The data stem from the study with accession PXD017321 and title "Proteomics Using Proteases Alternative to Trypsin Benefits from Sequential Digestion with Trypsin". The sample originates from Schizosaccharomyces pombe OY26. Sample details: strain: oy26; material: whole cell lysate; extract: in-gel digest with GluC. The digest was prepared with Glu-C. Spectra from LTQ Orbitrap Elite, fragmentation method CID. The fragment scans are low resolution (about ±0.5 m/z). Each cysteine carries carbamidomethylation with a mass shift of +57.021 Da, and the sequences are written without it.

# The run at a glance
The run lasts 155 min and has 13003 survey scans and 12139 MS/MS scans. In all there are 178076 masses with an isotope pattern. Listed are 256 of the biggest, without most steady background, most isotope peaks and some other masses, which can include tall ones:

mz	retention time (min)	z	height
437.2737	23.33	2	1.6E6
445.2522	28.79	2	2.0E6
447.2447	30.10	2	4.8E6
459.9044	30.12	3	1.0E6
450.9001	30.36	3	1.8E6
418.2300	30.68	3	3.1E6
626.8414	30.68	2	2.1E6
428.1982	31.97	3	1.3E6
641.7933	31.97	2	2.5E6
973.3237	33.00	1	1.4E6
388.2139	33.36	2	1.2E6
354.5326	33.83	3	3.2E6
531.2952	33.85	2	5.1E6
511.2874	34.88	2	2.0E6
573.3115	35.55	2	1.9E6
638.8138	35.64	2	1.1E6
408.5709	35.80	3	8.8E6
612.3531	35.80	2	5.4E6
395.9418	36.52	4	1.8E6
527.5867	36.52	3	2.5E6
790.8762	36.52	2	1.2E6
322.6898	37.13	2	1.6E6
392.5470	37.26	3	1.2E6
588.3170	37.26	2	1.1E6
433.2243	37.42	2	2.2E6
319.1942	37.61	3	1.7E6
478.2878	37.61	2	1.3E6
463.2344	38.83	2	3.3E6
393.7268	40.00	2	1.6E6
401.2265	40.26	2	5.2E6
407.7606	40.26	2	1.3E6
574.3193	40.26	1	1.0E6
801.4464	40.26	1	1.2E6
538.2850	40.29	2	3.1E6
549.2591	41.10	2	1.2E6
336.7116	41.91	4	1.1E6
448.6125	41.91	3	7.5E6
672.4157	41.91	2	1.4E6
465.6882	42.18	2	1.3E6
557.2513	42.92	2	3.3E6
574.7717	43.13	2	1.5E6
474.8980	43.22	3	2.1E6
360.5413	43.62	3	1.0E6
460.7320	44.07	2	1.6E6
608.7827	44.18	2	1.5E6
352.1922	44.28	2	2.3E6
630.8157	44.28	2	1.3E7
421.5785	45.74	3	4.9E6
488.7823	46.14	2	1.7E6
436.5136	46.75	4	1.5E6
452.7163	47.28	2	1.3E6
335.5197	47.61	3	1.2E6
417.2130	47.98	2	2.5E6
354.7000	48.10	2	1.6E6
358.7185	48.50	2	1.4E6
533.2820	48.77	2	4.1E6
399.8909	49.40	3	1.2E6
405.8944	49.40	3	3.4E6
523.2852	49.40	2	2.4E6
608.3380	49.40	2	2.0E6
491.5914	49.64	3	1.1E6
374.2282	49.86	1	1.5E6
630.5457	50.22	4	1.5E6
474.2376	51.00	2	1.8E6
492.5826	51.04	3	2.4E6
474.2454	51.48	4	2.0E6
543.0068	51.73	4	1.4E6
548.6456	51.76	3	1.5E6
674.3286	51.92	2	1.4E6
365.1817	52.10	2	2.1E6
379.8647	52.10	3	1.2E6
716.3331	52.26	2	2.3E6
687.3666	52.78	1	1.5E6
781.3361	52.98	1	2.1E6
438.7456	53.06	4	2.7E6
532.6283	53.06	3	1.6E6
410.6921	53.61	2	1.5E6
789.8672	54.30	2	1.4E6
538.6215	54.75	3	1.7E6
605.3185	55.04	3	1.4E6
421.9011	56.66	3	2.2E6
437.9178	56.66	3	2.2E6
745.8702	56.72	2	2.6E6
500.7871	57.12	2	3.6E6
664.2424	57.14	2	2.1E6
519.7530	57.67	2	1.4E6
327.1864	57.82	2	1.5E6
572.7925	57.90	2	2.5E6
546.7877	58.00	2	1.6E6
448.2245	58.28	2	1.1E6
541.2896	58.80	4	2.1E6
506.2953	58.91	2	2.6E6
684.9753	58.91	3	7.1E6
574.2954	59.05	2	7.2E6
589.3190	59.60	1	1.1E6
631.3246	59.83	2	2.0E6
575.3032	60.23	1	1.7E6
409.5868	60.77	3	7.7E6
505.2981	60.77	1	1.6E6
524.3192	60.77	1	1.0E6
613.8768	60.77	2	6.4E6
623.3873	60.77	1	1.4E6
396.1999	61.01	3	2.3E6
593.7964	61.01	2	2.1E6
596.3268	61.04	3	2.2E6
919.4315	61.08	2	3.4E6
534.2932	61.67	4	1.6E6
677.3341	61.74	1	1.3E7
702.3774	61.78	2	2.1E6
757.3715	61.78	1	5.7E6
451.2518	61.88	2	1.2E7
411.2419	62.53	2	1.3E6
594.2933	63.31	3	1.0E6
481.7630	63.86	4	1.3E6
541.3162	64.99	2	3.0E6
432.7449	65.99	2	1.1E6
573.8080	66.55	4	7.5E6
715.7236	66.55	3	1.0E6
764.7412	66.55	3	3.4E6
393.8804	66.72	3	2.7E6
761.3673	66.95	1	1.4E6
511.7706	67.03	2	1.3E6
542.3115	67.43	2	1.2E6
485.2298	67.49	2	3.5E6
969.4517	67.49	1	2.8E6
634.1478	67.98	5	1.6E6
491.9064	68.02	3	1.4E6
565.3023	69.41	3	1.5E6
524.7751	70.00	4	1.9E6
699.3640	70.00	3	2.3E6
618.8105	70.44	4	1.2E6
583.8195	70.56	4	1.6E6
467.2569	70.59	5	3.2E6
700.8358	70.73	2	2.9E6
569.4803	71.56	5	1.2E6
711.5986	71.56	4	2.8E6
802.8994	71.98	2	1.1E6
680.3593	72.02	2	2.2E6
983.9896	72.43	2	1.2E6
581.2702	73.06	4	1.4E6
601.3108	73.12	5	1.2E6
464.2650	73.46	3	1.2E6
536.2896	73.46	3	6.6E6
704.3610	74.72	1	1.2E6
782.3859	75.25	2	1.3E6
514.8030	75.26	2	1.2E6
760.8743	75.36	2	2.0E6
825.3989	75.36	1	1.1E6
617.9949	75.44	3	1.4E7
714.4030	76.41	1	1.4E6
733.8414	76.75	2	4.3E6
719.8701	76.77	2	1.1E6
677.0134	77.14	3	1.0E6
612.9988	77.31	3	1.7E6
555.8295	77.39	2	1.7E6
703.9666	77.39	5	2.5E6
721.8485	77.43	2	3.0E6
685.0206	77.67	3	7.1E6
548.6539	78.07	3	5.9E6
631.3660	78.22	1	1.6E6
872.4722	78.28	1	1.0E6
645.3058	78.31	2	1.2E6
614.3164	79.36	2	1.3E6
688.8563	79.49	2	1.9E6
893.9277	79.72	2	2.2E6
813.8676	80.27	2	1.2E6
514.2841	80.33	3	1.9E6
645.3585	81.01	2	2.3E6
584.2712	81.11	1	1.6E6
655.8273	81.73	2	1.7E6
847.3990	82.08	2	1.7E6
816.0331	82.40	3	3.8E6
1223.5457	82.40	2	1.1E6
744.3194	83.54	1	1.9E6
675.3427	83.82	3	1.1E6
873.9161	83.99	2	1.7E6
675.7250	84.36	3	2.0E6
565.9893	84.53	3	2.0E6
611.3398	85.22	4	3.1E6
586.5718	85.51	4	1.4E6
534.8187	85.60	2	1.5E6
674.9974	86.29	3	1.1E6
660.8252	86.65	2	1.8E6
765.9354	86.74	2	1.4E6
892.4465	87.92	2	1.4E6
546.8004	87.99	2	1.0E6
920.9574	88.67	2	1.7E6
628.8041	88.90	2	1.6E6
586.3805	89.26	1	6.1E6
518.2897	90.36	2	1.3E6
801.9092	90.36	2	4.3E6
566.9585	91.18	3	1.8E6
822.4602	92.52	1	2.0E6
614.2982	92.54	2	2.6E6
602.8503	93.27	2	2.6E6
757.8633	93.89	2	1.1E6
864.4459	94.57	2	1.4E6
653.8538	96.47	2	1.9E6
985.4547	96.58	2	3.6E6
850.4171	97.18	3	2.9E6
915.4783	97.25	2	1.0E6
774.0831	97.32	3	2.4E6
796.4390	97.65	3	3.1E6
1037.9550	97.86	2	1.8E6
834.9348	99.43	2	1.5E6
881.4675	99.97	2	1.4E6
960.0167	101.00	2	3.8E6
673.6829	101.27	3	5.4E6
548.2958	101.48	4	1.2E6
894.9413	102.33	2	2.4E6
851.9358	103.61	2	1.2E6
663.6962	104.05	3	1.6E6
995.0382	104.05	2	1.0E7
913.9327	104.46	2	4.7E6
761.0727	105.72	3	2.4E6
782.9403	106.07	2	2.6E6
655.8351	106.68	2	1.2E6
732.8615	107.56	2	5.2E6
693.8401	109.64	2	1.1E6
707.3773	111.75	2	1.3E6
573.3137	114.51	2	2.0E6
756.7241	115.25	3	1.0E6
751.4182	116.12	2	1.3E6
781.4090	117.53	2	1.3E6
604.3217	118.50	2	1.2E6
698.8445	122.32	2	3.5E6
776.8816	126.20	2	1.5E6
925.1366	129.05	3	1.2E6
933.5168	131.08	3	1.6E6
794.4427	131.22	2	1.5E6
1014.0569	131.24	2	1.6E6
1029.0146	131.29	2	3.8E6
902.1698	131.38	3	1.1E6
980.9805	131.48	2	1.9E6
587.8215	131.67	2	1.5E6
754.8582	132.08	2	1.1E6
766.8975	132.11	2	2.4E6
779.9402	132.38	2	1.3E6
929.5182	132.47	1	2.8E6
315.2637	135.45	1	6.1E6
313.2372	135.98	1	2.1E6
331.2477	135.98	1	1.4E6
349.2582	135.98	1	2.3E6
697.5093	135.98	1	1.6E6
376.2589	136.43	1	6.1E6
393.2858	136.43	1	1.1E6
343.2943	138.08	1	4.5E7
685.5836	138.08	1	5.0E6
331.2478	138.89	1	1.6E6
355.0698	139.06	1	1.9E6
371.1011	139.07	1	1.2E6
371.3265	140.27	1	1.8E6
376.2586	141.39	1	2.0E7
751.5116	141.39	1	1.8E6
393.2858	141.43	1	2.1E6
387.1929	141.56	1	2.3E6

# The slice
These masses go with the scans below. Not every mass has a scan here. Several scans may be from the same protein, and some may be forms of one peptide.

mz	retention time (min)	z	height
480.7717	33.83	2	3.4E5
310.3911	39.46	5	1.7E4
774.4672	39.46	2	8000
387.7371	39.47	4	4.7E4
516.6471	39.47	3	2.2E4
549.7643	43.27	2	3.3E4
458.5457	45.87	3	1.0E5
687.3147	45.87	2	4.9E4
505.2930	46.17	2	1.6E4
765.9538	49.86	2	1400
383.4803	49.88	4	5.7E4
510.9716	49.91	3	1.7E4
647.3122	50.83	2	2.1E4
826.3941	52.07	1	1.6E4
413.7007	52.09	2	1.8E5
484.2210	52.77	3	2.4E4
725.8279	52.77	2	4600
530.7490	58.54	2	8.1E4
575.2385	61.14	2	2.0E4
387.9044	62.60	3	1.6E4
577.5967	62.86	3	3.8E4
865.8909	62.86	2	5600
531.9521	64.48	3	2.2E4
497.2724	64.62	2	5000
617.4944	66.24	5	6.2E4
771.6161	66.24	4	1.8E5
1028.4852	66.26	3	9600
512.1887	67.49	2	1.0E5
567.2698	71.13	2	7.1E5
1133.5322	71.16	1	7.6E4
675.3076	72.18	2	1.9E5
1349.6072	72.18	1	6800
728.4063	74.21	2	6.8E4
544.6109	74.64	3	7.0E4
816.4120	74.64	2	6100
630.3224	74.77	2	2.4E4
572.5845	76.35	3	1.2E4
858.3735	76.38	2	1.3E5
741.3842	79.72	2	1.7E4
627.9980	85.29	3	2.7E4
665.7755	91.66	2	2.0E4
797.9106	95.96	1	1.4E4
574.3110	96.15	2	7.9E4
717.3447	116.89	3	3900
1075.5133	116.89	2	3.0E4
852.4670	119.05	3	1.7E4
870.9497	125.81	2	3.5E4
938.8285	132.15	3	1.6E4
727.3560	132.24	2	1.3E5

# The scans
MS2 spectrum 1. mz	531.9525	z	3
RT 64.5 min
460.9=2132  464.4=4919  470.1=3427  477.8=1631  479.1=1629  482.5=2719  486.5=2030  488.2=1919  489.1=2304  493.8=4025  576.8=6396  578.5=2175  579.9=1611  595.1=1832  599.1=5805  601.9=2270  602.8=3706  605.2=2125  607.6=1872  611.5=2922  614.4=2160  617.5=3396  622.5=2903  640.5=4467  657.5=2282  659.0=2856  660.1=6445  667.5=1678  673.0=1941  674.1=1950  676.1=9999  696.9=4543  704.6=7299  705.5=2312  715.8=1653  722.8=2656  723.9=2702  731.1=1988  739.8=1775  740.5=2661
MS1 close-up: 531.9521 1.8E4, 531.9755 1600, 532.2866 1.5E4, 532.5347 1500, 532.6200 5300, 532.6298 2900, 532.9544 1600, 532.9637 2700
Peak identities: -
Peptide call: unidentified

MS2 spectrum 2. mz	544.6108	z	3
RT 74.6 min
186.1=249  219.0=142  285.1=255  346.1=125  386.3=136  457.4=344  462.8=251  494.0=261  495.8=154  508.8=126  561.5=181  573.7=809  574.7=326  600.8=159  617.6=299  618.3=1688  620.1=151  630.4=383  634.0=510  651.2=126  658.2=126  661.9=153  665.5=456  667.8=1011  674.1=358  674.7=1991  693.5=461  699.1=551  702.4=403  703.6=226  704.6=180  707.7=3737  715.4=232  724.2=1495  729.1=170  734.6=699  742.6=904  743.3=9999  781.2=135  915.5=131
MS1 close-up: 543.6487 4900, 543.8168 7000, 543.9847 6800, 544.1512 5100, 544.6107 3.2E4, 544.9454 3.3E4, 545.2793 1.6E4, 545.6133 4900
Peak identities: b13²⁺ (743.3) | b12²⁺ (707.7) | y11²⁺ (674.7) | y12²⁺ (724.2) | b11²⁺ (634.0) | y11-H2O²⁺ (665.5) | b3 (285.1) | b2 (186.1)
Peptide call: ANVLISRPHDYFAE (99%)

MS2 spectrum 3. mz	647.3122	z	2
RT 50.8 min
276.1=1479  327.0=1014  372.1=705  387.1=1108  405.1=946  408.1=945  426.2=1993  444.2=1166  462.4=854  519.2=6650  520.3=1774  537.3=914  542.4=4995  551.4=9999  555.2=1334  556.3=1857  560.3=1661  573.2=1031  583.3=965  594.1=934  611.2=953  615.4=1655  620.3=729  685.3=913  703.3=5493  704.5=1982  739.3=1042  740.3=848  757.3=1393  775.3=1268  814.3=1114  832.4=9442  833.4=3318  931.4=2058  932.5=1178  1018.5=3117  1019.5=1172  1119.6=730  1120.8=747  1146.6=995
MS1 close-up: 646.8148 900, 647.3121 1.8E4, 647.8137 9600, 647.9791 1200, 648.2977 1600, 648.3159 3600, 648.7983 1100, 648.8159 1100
Peak identities: y10-H2O²⁺ (551.4) | y7 (832.4) | y4 (519.2) | y6 (703.3) | y7 iso1 (833.4) | y9 (1018.5) | y8 (931.4) | y6 iso1 (704.5) | y4 iso1 (520.3) | y10²⁺ (560.3) | y5-NH3 (615.4) | b3 or y2 (276.1) | b8-H2O (757.3) | b8 (775.3) | y8 iso1 (932.5) | y9 iso1 (1019.5) | b5-H2O (444.2) | b6-H2O (573.2) | b11 (1146.6) | y3 (405.1) | y6-H2O (685.3) | y10 (1119.6)
Peptide call: SSTSVEALNEKE (99%)

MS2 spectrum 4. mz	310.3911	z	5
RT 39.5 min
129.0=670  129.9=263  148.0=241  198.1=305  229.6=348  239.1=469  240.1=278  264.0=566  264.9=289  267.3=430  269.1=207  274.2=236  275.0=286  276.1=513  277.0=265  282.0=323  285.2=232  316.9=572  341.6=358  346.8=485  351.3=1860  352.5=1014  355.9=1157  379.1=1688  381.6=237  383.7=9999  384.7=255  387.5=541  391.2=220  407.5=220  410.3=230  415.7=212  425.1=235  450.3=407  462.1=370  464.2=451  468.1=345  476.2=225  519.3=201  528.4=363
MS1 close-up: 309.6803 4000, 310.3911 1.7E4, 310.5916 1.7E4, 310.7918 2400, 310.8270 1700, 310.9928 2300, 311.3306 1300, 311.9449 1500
Peak identities: y2 (276.1) | y1 (148.0) | y4 (476.2)
Peptide call: QGVRKIYVKSIKE (99%)

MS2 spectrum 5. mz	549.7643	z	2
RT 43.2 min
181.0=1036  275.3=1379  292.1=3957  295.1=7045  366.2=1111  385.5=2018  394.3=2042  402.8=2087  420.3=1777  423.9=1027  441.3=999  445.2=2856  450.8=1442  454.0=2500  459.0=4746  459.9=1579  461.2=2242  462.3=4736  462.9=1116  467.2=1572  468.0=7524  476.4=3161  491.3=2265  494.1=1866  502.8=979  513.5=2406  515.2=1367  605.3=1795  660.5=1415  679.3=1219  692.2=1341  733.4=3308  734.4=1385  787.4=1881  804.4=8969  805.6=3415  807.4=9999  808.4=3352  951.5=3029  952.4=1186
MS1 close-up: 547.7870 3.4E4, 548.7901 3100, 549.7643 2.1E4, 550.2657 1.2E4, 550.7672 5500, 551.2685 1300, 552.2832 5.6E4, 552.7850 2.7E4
Peak identities: y7 (807.4) | b7 (804.4) | y2 (295.1) | b2 (292.1) | b7 iso1 (805.6) | y7 iso1 (808.4) | b6 (733.4) | b8²⁺ (476.4) | b8 (951.5) | b4 (491.3) | b7²⁺ (402.8) | b7-NH3 (787.4) | b5 (605.3) | b3 (420.3) | b6 iso1 (734.4) | b2-NH3 (275.3) | y6 (679.3) | b8 iso1 (952.4) | y3 (366.2)
Peptide call: YQKANQAFE (99%)

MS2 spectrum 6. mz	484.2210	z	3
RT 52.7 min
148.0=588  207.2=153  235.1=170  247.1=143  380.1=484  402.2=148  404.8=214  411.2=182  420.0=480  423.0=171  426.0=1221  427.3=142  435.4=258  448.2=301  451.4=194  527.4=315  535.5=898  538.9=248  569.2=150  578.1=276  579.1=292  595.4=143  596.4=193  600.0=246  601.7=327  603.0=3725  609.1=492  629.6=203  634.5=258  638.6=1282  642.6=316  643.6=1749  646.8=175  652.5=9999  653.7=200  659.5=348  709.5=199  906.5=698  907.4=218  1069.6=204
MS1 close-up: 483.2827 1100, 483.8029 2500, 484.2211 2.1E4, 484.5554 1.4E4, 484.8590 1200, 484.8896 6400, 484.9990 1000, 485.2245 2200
Peak identities: y11²⁺ or b11²⁺ (652.5) | b10²⁺ (603.0) | b11-H2O²⁺ or y11-H2O²⁺ (643.6) | y1 (148.0) | y10²⁺ (609.1) | b3-H2O (380.1) | y9²⁺ (527.4)
Peptide call: FSYPKEHGEEVE (90%)

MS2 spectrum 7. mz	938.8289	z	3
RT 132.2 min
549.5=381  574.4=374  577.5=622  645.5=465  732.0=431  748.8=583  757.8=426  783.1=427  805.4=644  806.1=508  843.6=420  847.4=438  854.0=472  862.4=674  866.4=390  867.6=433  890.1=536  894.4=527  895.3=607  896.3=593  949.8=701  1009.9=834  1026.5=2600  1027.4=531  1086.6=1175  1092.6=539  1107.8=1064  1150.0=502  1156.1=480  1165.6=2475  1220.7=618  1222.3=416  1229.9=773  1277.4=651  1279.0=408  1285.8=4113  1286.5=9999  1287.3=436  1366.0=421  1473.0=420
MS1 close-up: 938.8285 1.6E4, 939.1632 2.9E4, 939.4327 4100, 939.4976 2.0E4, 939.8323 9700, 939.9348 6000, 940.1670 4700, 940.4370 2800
Peak identities: b24²⁺ (1285.8) | y19²⁺ or y9-H2O (1026.5) | y21²⁺ (1165.6) | y20²⁺ (1107.8) | y15²⁺ (805.4) | b10 (1092.6) | b8-H2O (847.4)
Peptide call: (ac)-SADGLDYTNLLPIANVARIMKSALPE (90%)

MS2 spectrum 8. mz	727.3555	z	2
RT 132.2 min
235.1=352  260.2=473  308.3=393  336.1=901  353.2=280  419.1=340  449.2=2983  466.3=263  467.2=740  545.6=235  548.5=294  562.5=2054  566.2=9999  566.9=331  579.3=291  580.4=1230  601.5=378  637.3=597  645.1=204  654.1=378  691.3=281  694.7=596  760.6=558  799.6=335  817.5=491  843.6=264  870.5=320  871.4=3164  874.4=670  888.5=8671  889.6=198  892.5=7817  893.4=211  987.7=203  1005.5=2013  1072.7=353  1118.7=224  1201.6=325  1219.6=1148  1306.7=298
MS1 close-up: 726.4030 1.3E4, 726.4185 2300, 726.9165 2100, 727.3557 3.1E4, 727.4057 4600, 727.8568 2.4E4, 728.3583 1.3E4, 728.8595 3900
Peak identities: -
Peptide call: unassigned

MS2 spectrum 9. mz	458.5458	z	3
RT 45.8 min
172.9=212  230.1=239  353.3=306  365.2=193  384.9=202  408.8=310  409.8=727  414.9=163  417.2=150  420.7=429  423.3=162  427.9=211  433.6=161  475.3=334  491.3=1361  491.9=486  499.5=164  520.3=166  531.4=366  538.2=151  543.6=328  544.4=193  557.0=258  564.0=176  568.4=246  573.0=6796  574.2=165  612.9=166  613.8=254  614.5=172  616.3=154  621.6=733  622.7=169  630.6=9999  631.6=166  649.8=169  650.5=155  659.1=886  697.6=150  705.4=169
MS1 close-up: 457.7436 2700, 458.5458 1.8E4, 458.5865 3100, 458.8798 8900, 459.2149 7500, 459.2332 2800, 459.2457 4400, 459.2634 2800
Peak identities: y10²⁺ (630.6) | y9²⁺ (573.0) | y8²⁺ (491.3) | y11²⁺ (659.1) | y10³⁺ (420.7) | y6²⁺ (353.3) | b11²⁺ (613.8) | b3 (230.1) | b8²⁺ (427.9)
Peptide call: GGDYYLGKKEDE (99%)

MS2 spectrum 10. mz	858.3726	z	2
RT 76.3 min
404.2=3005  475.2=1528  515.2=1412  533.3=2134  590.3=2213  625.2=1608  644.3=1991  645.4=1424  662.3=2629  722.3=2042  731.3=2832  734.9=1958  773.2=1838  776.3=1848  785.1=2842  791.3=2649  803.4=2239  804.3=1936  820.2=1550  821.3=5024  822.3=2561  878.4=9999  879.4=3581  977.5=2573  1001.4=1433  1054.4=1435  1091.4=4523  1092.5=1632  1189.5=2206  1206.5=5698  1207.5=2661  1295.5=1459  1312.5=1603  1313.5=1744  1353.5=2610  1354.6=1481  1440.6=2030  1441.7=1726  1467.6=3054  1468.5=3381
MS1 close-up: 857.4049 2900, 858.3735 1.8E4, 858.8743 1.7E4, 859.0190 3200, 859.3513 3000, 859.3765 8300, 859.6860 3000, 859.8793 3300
Peak identities: y7 (878.4) | y10 (1206.5) | b7-NH3 (821.3) | y9 (1091.4) | y7 iso1 (879.4) | y12 iso1 (1468.5) | y12 (1467.6) | y3 (404.2) | b13²⁺ (785.1) | y10 iso1 (1207.5) | y6 (791.3) | y5 (662.3) | y11 (1353.5) | y8 (977.5) | b7-NH3 iso1 (822.3) | y10-NH3 (1189.5) | y4 (533.3) | b6-NH3 (722.3) | b12 (1440.6) | y5-H2O (644.3) | y6-H2O (773.2) | b12 iso1 (1441.7) | y9 iso1 (1092.5) | b5 (625.2) | b11 (1312.5) | y11 iso1 (1354.6) | b11-NH3 (1295.5) | b9 (1054.4) | y4-H2O (515.2)
Peptide call: TFNFDNVSEEEKQE (99%)

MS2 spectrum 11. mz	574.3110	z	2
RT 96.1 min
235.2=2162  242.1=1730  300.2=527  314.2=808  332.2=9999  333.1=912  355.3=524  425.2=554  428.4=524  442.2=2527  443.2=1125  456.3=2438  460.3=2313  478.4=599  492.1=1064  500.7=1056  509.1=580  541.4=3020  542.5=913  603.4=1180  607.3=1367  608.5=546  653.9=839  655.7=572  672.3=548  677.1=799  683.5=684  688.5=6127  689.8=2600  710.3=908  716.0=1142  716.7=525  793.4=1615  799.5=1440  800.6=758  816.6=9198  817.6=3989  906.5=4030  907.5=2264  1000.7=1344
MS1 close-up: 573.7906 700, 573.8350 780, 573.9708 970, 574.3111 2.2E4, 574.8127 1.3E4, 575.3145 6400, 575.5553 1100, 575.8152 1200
Peak identities: y3 (332.2) | b6 (816.6) | b5 (688.5) | y7 (906.5) | b6 iso1 (817.6) | b4 (541.4) | y4-H2O (442.2) | y4 (460.3) | y7 iso1 (907.5) | y2 (235.2) | b2 (242.1) | y6 (793.4) | b6-NH3 (799.5) | y5 (607.3) | b8 (1000.7) | b4 iso1 (542.5) | y3-H2O (314.2) | b6-NH3 iso1 (800.6) | y8-H2O²⁺ (509.1) | y5 iso1 (608.5) | b3 (355.3)
Peptide call: IKLWFQPSE (99%)

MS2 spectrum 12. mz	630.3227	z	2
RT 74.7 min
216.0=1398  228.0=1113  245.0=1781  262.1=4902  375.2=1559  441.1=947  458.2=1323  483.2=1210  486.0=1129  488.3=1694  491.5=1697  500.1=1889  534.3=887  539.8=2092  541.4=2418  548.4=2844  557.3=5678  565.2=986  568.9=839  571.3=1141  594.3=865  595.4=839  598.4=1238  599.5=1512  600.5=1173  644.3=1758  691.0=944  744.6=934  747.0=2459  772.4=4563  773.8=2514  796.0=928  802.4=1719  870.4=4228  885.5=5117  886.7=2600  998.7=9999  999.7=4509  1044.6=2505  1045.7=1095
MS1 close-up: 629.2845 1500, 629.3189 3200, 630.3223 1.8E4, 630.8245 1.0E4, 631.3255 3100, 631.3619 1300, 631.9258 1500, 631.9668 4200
Peak identities: b8 (998.7) | b9²⁺ (557.3) | b7 (885.5) | y2 (262.1) | b6 (772.4) | b8 iso1 (999.7) | b7 iso1 (886.7) | y8 (1044.6) | y2-NH3 (245.0) | b5 (644.3) | y6 (802.4) | y4 (488.3) | y3 (375.2) | b2 (216.0) | b4 (458.2) | y8 iso1 (1045.7) | b4-NH3 (441.1)
Peptide call: SQNKWQLLNE (99%)

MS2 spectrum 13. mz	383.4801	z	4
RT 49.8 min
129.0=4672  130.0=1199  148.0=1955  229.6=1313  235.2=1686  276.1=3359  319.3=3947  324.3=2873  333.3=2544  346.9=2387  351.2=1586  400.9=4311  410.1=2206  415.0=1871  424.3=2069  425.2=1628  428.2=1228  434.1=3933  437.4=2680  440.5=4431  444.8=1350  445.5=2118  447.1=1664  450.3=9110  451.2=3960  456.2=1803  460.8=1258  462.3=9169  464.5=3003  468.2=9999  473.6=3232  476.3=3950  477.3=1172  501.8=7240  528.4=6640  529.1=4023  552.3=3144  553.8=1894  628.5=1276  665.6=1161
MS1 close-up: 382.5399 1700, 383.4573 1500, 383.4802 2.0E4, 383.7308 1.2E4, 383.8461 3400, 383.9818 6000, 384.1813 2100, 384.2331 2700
Compared with scan 4, this peptide measures about 17.03 Da lighter. Recurring here: that scan's y1, y2 and y4.
Peak identities: b12³⁺ (462.3) | b9²⁺ (528.4) | y4 (476.3) | y7²⁺ (434.1) | y2 (276.1) | b5 (552.3) | b8²⁺ (464.5) | b6-H2O²⁺ (324.3) | b6²⁺ (333.3) | b4 (424.3) | y1 (148.0) | b7²⁺ (415.0) | b11²⁺ (628.5) | y4 iso1 (477.3) | b6 (665.6)
Peptide call: (pyro)-QGVRKIYVKSIKE (99%)

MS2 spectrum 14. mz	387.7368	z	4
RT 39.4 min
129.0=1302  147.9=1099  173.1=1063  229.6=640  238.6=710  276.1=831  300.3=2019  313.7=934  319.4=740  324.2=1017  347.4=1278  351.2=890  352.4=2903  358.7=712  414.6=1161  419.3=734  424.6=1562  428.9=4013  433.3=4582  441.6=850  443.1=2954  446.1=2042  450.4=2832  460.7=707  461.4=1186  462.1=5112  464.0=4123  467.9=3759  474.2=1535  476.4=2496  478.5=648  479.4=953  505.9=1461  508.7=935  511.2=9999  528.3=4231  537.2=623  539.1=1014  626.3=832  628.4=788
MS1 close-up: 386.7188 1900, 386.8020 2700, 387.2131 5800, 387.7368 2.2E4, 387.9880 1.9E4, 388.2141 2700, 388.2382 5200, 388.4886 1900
Same neutral mass as scan 4, in a different charge state and at about the same time. Shared peaks include scan 4's y1, y2 and y4.
Peak identities: b8-H2O²⁺ (464.0) | b12³⁺ (467.9) | y6²⁺ (352.4) | y4 (476.4) | y12³⁺ (474.2) | y1 (147.9) | y2 (276.1) | y4²⁺ (238.6) | b9²⁺ (537.2)
Peptide call: QGVRKIYVKSIKE (95%)

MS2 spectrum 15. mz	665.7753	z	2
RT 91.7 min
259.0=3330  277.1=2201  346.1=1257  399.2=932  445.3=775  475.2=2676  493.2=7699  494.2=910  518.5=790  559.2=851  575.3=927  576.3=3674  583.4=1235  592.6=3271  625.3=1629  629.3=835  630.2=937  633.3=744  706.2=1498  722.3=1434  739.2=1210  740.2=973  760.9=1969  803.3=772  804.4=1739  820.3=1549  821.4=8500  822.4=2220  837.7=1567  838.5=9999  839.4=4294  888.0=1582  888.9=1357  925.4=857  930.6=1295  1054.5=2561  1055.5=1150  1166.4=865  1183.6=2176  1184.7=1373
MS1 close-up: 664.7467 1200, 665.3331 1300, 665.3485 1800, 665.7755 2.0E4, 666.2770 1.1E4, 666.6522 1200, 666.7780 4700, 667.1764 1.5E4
Compared with scan 10, the neutral mass is about 385.19 Da lighter. The peaks in common include that scan's b5 and b9. Moved by the same mass: scan 10's y5 to 277.1 (y2 here), y7 to 493.2 (y4 here), y9 to 706.2 (y6 here), y10 to 821.4 (y7 here).
Peak identities: b7 (838.5) | y7 (821.4) | y4 (493.2) | b7 iso1 (839.4) | y4-H2O (475.2) | b9 (1054.5) | y7 iso1 (822.4) | y2 (277.1) | b10 (1183.6) | y7-NH3 (804.4) | b5 (625.3) | y6 (706.2) | b6-NH3 (722.3) | b10 iso1 (1184.7) | b3-NH3 (346.1) | b6 (739.2) | b9 iso1 (1055.5) | y4 iso1 (494.2) | b10-NH3 (1166.4) | b8 (925.4) | y7-H2O (803.3)
Peptide call: TFNFDNVSEEE (99%)

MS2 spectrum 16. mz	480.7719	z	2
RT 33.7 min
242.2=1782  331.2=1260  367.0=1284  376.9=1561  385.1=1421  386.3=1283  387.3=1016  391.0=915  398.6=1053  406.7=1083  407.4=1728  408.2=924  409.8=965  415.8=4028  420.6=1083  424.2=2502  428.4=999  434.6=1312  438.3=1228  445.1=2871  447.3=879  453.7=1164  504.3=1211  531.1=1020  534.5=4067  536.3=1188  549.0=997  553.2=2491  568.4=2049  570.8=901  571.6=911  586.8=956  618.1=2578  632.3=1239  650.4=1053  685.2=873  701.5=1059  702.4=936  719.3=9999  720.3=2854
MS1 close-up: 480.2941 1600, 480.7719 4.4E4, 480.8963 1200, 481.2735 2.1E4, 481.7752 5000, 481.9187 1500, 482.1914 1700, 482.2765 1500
Peak identities: y6 (719.3) | y6 iso1 (720.3) | b2 (242.2) | y4 (504.3) | y3 (391.0)
Peptide call: KIQSIDKE (80%); or IKSQEDLK (5%)

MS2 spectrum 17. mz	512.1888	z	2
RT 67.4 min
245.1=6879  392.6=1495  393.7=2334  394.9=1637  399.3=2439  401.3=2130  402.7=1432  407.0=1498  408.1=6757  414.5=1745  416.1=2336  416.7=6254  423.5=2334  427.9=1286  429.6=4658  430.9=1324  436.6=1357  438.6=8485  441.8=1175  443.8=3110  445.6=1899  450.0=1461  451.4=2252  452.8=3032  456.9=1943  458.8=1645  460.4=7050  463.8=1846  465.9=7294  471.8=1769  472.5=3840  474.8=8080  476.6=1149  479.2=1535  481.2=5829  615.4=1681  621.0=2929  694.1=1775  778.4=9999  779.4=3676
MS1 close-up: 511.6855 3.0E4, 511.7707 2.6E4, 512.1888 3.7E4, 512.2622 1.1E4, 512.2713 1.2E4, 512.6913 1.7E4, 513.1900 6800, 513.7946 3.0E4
Peak identities: -
Peptide call: unknown

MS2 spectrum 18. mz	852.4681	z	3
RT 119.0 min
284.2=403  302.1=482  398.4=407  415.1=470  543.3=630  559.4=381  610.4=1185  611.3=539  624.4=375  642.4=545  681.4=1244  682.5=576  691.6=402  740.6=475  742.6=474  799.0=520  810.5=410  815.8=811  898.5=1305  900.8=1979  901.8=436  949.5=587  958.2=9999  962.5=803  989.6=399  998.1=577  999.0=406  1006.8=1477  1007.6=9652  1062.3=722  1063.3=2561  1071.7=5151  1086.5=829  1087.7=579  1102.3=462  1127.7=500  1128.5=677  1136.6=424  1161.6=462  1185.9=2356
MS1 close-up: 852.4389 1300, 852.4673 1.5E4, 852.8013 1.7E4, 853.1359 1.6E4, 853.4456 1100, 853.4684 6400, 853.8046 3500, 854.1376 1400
Peak identities: b20²⁺ (1063.3) | y17²⁺ (900.8) | y19²⁺ (1006.8) | a9 (898.5) | y15²⁺ (815.8) | b5 (543.3) | y19-H2O²⁺ (998.1) | b15-H2O²⁺ (799.0) | y21²⁺ (1127.7) | b3 (302.1) | b4 (415.1) | y8-H2O (810.5) | b3-H2O (284.2) | y5 (559.4) | b6-H2O (624.4)
Peptide call: VSDLQVNGLFYAIGHIPATKLVAE (90%)

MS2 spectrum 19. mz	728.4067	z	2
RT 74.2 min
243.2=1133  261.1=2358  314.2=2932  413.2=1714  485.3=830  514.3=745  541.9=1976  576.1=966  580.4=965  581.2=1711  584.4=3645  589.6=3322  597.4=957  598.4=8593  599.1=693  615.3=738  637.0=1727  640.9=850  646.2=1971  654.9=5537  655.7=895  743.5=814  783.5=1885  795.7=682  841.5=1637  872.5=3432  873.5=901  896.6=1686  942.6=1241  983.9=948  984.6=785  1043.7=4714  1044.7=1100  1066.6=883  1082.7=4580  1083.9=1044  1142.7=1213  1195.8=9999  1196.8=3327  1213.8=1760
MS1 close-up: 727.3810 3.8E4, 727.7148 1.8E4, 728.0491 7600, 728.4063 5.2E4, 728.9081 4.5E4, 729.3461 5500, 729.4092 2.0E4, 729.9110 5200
Peak identities: b11 (1195.8) | b12²⁺ (654.9) | y9 (1043.7) | b10 (1082.7) | y5 (584.4) | b8 (872.5) | b11 iso1 (1196.8) | b3 (314.2) | y2 (261.1) | b10²⁺ (541.9) | y11 (1213.8) | b4 (413.2) | y7 (841.5) | y8 (942.6) | y10 (1142.7) | b2 or y2-H2O (243.2) | y9 iso1 (1044.7) | b6-H2O (597.4) | b8 iso1 (873.5) | b9²⁺ (485.3) | b7 (743.5) | b5 (514.3) | b6 (615.3)
Peptide call: NQAVTTKEPIIIE (99%)

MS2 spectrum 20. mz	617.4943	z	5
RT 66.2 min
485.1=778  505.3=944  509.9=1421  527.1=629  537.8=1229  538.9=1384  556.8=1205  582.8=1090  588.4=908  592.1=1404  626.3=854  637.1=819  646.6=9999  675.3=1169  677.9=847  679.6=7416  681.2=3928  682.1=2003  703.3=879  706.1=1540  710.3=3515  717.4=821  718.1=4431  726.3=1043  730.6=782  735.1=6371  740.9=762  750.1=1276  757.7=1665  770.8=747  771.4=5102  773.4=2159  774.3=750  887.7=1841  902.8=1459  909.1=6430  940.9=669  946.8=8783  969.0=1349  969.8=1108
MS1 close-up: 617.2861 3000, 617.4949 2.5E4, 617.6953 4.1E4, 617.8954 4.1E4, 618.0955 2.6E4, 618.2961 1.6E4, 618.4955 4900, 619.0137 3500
Peak identities: b17³⁺ (646.6) | b25³⁺ (946.8) | b18³⁺ (679.6) | b24³⁺ (909.1) | b20³⁺ (771.4) | b19³⁺ (718.1) | y7 (773.4) | b16²⁺ (887.7) | b14²⁺ (757.7) | b17²⁺ (969.0) | b15³⁺ (537.8) | y7 iso1 (774.3)
Peptide call: AKKHSTKQEGPSYAPYYVDCPSDNIVE (90%)

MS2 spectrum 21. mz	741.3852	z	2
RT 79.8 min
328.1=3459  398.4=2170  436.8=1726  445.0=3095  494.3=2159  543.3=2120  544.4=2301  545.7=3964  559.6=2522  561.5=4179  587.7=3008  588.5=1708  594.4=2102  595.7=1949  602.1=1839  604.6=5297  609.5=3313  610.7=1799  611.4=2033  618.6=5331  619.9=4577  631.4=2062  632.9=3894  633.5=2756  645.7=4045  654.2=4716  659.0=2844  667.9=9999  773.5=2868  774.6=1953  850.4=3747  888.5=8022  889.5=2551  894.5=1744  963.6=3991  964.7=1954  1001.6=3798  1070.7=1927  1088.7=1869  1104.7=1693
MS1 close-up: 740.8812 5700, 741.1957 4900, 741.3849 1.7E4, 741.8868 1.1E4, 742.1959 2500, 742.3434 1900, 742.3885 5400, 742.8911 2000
Peak identities: b11²⁺ (667.9) | b7 (888.5) | b4 (561.5) | b8 (1001.6) | b7²⁺ (445.0) | b6 (773.5) | b7 iso1 (889.5) | b4-NH3 (544.4) | b3 (398.4) | b4-H2O (543.3) | y5 (594.4) | b9-H2O (1070.7) | b9 (1088.7)
Peptide call: RIKYPDDISFVE (99%)

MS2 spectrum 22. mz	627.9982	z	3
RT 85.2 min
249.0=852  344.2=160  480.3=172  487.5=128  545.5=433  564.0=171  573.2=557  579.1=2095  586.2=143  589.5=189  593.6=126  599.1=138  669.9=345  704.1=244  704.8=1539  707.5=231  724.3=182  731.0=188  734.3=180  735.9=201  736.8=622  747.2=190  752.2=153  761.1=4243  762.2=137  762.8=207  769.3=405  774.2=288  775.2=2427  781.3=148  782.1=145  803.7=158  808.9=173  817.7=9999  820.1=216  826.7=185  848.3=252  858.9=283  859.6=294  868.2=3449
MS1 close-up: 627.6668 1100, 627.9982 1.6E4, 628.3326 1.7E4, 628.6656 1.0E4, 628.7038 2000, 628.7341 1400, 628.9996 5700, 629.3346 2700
Peak identities: b7 or b14²⁺ (817.7) | b13²⁺ (761.1) | b15²⁺ (868.2) | b15³⁺ (579.1) | b12²⁺ (704.8) | y2 (249.0) | y7 (762.8)
Peptide call: NFRAQSLRFGTEIITE (99%)

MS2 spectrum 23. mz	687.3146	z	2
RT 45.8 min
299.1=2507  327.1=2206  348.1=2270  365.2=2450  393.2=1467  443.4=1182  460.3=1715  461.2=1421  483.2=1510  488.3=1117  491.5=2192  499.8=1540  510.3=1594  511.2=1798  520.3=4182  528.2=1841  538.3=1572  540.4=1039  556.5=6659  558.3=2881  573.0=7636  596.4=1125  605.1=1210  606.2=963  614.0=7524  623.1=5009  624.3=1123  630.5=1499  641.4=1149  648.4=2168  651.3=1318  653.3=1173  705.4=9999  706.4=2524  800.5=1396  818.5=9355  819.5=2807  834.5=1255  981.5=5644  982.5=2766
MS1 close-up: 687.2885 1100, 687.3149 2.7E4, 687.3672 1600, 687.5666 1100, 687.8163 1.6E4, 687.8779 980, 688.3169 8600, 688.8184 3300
Same neutral mass as scan 9, in a different charge state and at about the same time. Shared peaks include scan 9's b11²⁺, y8²⁺, y9²⁺ and y10²⁺.
Peak identities: y6 (705.4) | y7 (818.5) | y9²⁺ (573.0) | b11²⁺ (614.0) | b10²⁺ (556.5) | y8 (981.5) | y4 (520.3) | y7 iso1 (819.5) | y6 iso1 (706.4) | a4 (365.2) | y8²⁺ (491.5) | y5 (648.4) | a5 (528.2) | b5-H2O (538.3) | y10²⁺ (630.5) | b4 (393.2) | y7-H2O (800.5) | b6-H2O (651.3)
Peptide call: GGDYYLGKKEDE (99%)

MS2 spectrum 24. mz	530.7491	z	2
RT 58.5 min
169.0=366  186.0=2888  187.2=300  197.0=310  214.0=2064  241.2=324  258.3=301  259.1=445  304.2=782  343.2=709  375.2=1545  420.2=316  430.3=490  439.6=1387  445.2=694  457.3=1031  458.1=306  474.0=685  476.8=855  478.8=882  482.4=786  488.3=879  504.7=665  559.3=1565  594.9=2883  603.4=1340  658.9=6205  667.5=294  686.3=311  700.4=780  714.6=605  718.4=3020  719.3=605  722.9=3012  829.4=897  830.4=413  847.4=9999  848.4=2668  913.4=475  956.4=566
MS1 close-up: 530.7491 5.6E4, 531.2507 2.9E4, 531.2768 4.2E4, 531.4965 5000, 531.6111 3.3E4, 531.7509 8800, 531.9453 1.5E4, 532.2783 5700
Peak identities: y7 (847.4) | y6 (718.4) | a2 (186.0) | y7 iso1 (848.4) | b2 (214.0) | y3 (375.2) | y5 (603.4) | b8²⁺ (457.3) | y7-H2O (829.4) | y4 (488.3) | y2 (304.2) | y6-H2O (700.4) | b3 (343.2) | y8²⁺ (474.0) | y6 iso1 (719.3) | b8 (913.4) | b6 (686.3) | b2-NH3 (197.0)
Peptide call: NVEDDLARE (99%)

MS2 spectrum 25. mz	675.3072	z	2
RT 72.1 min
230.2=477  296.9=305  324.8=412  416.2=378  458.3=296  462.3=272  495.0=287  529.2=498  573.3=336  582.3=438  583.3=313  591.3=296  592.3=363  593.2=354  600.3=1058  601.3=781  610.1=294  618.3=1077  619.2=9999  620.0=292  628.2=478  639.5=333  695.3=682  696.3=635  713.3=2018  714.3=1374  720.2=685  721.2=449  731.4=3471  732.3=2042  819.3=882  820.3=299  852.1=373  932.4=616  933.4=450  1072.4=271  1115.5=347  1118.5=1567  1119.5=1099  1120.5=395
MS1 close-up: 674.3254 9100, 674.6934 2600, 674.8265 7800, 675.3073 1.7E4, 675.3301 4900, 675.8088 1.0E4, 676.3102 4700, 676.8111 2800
Peak identities: y6 (619.2) | b7 (731.4) | b7-H2O (713.3) | b6 (618.3) | b6-H2O (600.3) | b11 (1115.5)
Peptide call: SLSSNEIPSAESE (90%)

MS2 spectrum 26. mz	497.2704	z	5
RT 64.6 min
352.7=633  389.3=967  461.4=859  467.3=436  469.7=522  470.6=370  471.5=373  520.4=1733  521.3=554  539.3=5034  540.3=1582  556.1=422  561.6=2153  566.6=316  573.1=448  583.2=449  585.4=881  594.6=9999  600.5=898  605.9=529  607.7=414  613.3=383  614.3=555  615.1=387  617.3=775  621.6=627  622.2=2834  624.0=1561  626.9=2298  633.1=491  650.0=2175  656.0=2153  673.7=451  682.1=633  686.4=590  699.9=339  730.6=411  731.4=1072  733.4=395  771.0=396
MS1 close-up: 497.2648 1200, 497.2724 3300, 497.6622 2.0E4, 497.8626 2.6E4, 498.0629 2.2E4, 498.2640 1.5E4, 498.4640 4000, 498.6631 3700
Peak identities: -
Peptide call: none found

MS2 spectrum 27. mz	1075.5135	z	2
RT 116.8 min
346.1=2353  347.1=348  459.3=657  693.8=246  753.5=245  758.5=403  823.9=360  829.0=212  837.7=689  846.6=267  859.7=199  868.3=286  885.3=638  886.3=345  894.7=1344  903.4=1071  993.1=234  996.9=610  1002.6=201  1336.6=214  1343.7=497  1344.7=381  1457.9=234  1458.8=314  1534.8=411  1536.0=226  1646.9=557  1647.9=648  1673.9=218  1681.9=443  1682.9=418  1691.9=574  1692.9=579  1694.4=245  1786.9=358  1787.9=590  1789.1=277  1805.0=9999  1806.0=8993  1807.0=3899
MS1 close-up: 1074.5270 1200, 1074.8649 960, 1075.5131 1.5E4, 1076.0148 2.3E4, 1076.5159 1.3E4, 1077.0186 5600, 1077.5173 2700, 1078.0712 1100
Peak identities: b17 (1805.0) | b17 iso1 (1806.0) | y3 (346.1) | b17-NH3²⁺ (894.7) | y4 (459.3) | y18²⁺ (996.9) | b17-NH3 (1787.9) | b16 iso1 (1692.9) | b16 (1691.9) | b13 (1343.7) | y15 (1681.9) | y15 iso1 (1682.9) | y14 (1534.8) | b13 iso1 (1344.7) | b17-H2O (1786.9) | b17-NH3 iso1 (1789.1) | b16²⁺ (846.6) | b14 (1457.9) | y14 iso1 (1536.0) | b16-H2O (1673.9)
Peptide call: ASPNVFGTFDHGINSFIPTE (90%)

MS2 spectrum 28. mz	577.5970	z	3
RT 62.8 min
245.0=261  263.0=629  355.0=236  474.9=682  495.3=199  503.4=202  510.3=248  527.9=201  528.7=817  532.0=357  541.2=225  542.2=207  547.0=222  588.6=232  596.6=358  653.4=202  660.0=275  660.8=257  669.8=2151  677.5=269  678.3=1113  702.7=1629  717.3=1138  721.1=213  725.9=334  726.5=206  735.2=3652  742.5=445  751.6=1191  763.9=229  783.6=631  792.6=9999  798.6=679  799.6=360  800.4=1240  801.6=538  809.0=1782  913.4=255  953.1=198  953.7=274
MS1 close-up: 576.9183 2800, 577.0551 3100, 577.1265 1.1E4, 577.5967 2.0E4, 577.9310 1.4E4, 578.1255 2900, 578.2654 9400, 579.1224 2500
Against scan 9, this peptide measures about 357.15 Da heavier. Moved by the same mass, divided by the ion's charge: that scan's b11²⁺ to 792.6 (b14²⁺ here), y9²⁺ to 751.6 (y12²⁺ here), y10²⁺ to 809.0 (y13²⁺ here).
Peak identities: b14²⁺ (792.6) | b13²⁺ (735.2) | y13²⁺ (809.0) | y12²⁺ (751.6) | b12²⁺ (678.3) | b14³⁺ (528.7) | y2 (263.0) | y2-H2O (245.0) | y8²⁺ (503.4)
Peptide call: GGDYYLGKKEDELDE (99%)

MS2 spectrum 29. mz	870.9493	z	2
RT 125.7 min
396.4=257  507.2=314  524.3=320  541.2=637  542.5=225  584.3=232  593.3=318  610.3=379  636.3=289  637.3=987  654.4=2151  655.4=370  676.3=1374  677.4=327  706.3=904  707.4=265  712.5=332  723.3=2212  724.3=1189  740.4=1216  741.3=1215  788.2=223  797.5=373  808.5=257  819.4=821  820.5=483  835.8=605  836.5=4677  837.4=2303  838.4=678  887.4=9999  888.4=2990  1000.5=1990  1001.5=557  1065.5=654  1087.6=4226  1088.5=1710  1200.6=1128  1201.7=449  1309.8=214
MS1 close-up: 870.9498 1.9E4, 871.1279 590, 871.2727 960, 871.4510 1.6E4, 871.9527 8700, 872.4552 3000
Peak identities: y8 (887.4) | b8-H2O (836.5) | y10 (1087.6) | y8 iso1 (888.4) | b7-H2O (723.3) | b6 (654.4) | y9 (1000.5) | y10 iso1 (1088.5) | y6 (676.3) | b7 (741.3) | y11 (1200.6) | b6-NH3 (637.3) | b10 (1065.5) | b5 (541.2) | y9 iso1 (1001.5) | y11 iso1 (1201.7) | b6 iso1 (655.4) | y6 iso1 (677.4) | b5-NH3 (524.3) | b6-H2O (636.3) | b12 (1309.8)
Peptide call: NGQQIISIPNPFQGVE (90%)

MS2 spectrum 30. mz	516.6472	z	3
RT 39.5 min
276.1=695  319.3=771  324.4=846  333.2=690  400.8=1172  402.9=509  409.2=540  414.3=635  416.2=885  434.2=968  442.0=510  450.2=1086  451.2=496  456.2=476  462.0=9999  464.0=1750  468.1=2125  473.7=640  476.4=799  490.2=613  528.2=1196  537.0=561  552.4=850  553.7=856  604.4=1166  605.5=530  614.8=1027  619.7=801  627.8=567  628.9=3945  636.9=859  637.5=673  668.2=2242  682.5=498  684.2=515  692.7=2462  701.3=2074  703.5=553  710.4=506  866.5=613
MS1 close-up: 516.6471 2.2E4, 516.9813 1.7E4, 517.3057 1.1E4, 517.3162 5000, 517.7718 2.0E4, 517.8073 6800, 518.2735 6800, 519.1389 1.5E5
The same neutral mass as scan 14, at another charge and at about the same time. The peaks in common include that scan's b9²⁺, y2 and y4.
Peak identities: b12-H2O³⁺ (462.0) | b12²⁺ (701.3) | b8-H2O²⁺ (464.0) | y5 (604.4) | y7²⁺ (434.2) | b11²⁺ (636.9) | b5-NH3 (552.4) | y4 (476.4) | y2 (276.1) | y7 (866.5) | b9²⁺ (537.0) | y6 (703.5) | y5 iso1 (605.5) | y12²⁺ (710.4) | b6 (682.5)
Peptide call: QGVRKIYVKSIKE (99%)

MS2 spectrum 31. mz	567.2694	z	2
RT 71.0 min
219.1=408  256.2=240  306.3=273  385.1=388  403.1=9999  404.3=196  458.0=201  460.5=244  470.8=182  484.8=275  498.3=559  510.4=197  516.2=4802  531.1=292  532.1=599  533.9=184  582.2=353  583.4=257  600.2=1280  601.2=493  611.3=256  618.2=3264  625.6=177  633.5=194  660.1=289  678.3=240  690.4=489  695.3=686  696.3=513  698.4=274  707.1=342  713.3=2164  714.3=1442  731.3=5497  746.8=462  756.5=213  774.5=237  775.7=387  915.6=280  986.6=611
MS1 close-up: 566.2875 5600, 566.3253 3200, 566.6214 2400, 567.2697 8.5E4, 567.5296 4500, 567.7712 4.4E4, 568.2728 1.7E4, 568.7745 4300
Against scan 25, this peptide measures about 216.08 Da lighter. The peaks in common include that scan's b6 and b7. Shifted by that mass: that scan's y6 to 403.1 (y4 here).
Peak identities: y4 (403.1) | b7 (731.3) | y5 (516.2) | b6 (618.2) | b7-H2O (713.3) | b6-H2O (600.2) | y5-H2O (498.3) | y2 (219.1) | y4-H2O (385.1) | y4 iso1 (404.3)
Peptide call: SLSSNEIPSAE (99%)

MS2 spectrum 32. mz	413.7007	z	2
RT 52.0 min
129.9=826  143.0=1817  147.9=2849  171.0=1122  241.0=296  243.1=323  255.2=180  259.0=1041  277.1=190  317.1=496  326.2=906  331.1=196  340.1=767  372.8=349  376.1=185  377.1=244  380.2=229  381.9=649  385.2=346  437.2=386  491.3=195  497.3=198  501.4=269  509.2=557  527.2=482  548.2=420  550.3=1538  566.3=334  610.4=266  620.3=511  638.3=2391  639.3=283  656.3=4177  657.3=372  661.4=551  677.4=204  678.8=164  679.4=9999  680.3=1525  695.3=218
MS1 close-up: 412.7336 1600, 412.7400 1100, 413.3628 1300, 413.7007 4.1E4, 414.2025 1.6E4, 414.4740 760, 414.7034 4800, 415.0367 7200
Peak identities: b6 (679.4) | y5 (656.3) | y1 (147.9) | y5-H2O (638.3) | a2 (143.0) | b5 (550.3) | b6 iso1 (680.3) | b2 (171.0) | y2-H2O (259.0) | y1-H2O (129.9) | y4-H2O (509.2) | b6-H2O (661.4) | y4 (527.2) | b4 (437.2) | y5 iso1 (657.3) | y6²⁺ (385.2) | y5-H2O iso1 (639.3) | y2 (277.1)
Peptide call: GLEHLEE (95%)

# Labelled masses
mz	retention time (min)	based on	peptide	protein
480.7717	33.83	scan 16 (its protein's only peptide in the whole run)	KIQSIDKE (uncertain)	meu13, if the peptide is right (rests on one peptide)
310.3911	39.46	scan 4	QGVRKIYVKSIKE	suc22
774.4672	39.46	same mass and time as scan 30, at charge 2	QGVRKIYVKSIKE	suc22
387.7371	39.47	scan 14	QGVRKIYVKSIKE	suc22
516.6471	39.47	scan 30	QGVRKIYVKSIKE	suc22
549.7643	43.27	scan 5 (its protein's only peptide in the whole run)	YQKANQAFE	mrp4 (rests on one peptide)
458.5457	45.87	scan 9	GGDYYLGKKEDE	suc22
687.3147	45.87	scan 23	GGDYYLGKKEDE	suc22
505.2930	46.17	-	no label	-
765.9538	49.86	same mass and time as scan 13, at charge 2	(pyro)-QGVRKIYVKSIKE	suc22
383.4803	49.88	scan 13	(pyro)-QGVRKIYVKSIKE	suc22
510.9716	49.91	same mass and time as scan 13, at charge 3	(pyro)-QGVRKIYVKSIKE	suc22
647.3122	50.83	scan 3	SSTSVEALNEKE	ebp2
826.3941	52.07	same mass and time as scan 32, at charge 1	GLEHLEE	suc22
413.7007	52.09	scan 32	GLEHLEE	suc22
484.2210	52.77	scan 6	FSYPKEHGEEVE	suc22
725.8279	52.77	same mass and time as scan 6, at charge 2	FSYPKEHGEEVE	suc22
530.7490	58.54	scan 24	NVEDDLARE	ebp2
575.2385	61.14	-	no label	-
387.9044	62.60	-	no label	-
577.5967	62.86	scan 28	GGDYYLGKKEDELDE	suc22
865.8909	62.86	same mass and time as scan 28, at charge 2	GGDYYLGKKEDELDE	suc22
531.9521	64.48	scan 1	no label	-
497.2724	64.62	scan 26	no label	-
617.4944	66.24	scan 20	AKKHSTKQEGPSYAPYYVDCPSDNIVE	plb1
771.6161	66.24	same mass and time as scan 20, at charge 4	AKKHSTKQEGPSYAPYYVDCPSDNIVE	plb1
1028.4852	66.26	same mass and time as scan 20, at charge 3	AKKHSTKQEGPSYAPYYVDCPSDNIVE	plb1
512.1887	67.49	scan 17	no label	-
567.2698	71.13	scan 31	SLSSNEIPSAE	plb1
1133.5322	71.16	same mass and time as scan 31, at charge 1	SLSSNEIPSAE	plb1
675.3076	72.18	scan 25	SLSSNEIPSAESE	plb1
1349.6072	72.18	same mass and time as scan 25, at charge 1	SLSSNEIPSAESE	plb1
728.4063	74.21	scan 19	NQAVTTKEPIIIE	ebp2
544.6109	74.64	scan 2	ANVLISRPHDYFAE	ebp2
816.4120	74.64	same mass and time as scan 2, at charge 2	ANVLISRPHDYFAE	ebp2
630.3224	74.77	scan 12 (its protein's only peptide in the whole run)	SQNKWQLLNE	sec13 (rests on one peptide)
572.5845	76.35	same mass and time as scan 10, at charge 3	TFNFDNVSEEEKQE	suc22
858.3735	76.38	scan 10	TFNFDNVSEEEKQE	suc22
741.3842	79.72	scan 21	RIKYPDDISFVE	ebp2
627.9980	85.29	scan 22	NFRAQSLRFGTEIITE	trr1
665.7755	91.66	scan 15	TFNFDNVSEEE	suc22
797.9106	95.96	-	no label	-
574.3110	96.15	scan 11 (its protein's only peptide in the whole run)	IKLWFQPSE	ndk1 (rests on one peptide)
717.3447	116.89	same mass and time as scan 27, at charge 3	ASPNVFGTFDHGINSFIPTE	plb1
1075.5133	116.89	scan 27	ASPNVFGTFDHGINSFIPTE	plb1
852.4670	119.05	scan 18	VSDLQVNGLFYAIGHIPATKLVAE	trr1
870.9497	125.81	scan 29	NGQQIISIPNPFQGVE	plb1
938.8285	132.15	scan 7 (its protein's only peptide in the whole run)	(ac)-SADGLDYTNLLPIANVARIMKSALPE	hap3 (rests on one peptide)
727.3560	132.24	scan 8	no label	-

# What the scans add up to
- Scans 2, 3, 19, 21 and 24: 5 peptides of Probable rRNA-processing protein ebp2 (ebp2, O13802). These scans cover residues 31-42, 106-139 and 160-173 of its 333 residues.
- Scans 4, 6, 9, 10, 13, 14, 15, 23, 28, 30 and 32: 7 peptides of Ribonucleoside-diphosphate reductase small chain (suc22, P36603). These scans cover residues 2-20 and 25-66 of its 391 residues.
- Scans 18 and 22: 2 peptides of Thioredoxin reductase (trr1, Q92375). These scans cover residues 70-85 and 236-259 of its 322 residues.
- Scans 20, 25, 27, 29 and 31: 5 peptides of Lysophospholipase 1 (plb1, P78854). These scans cover residues 37-76, 287-306 and 369-384 of its 613 residues.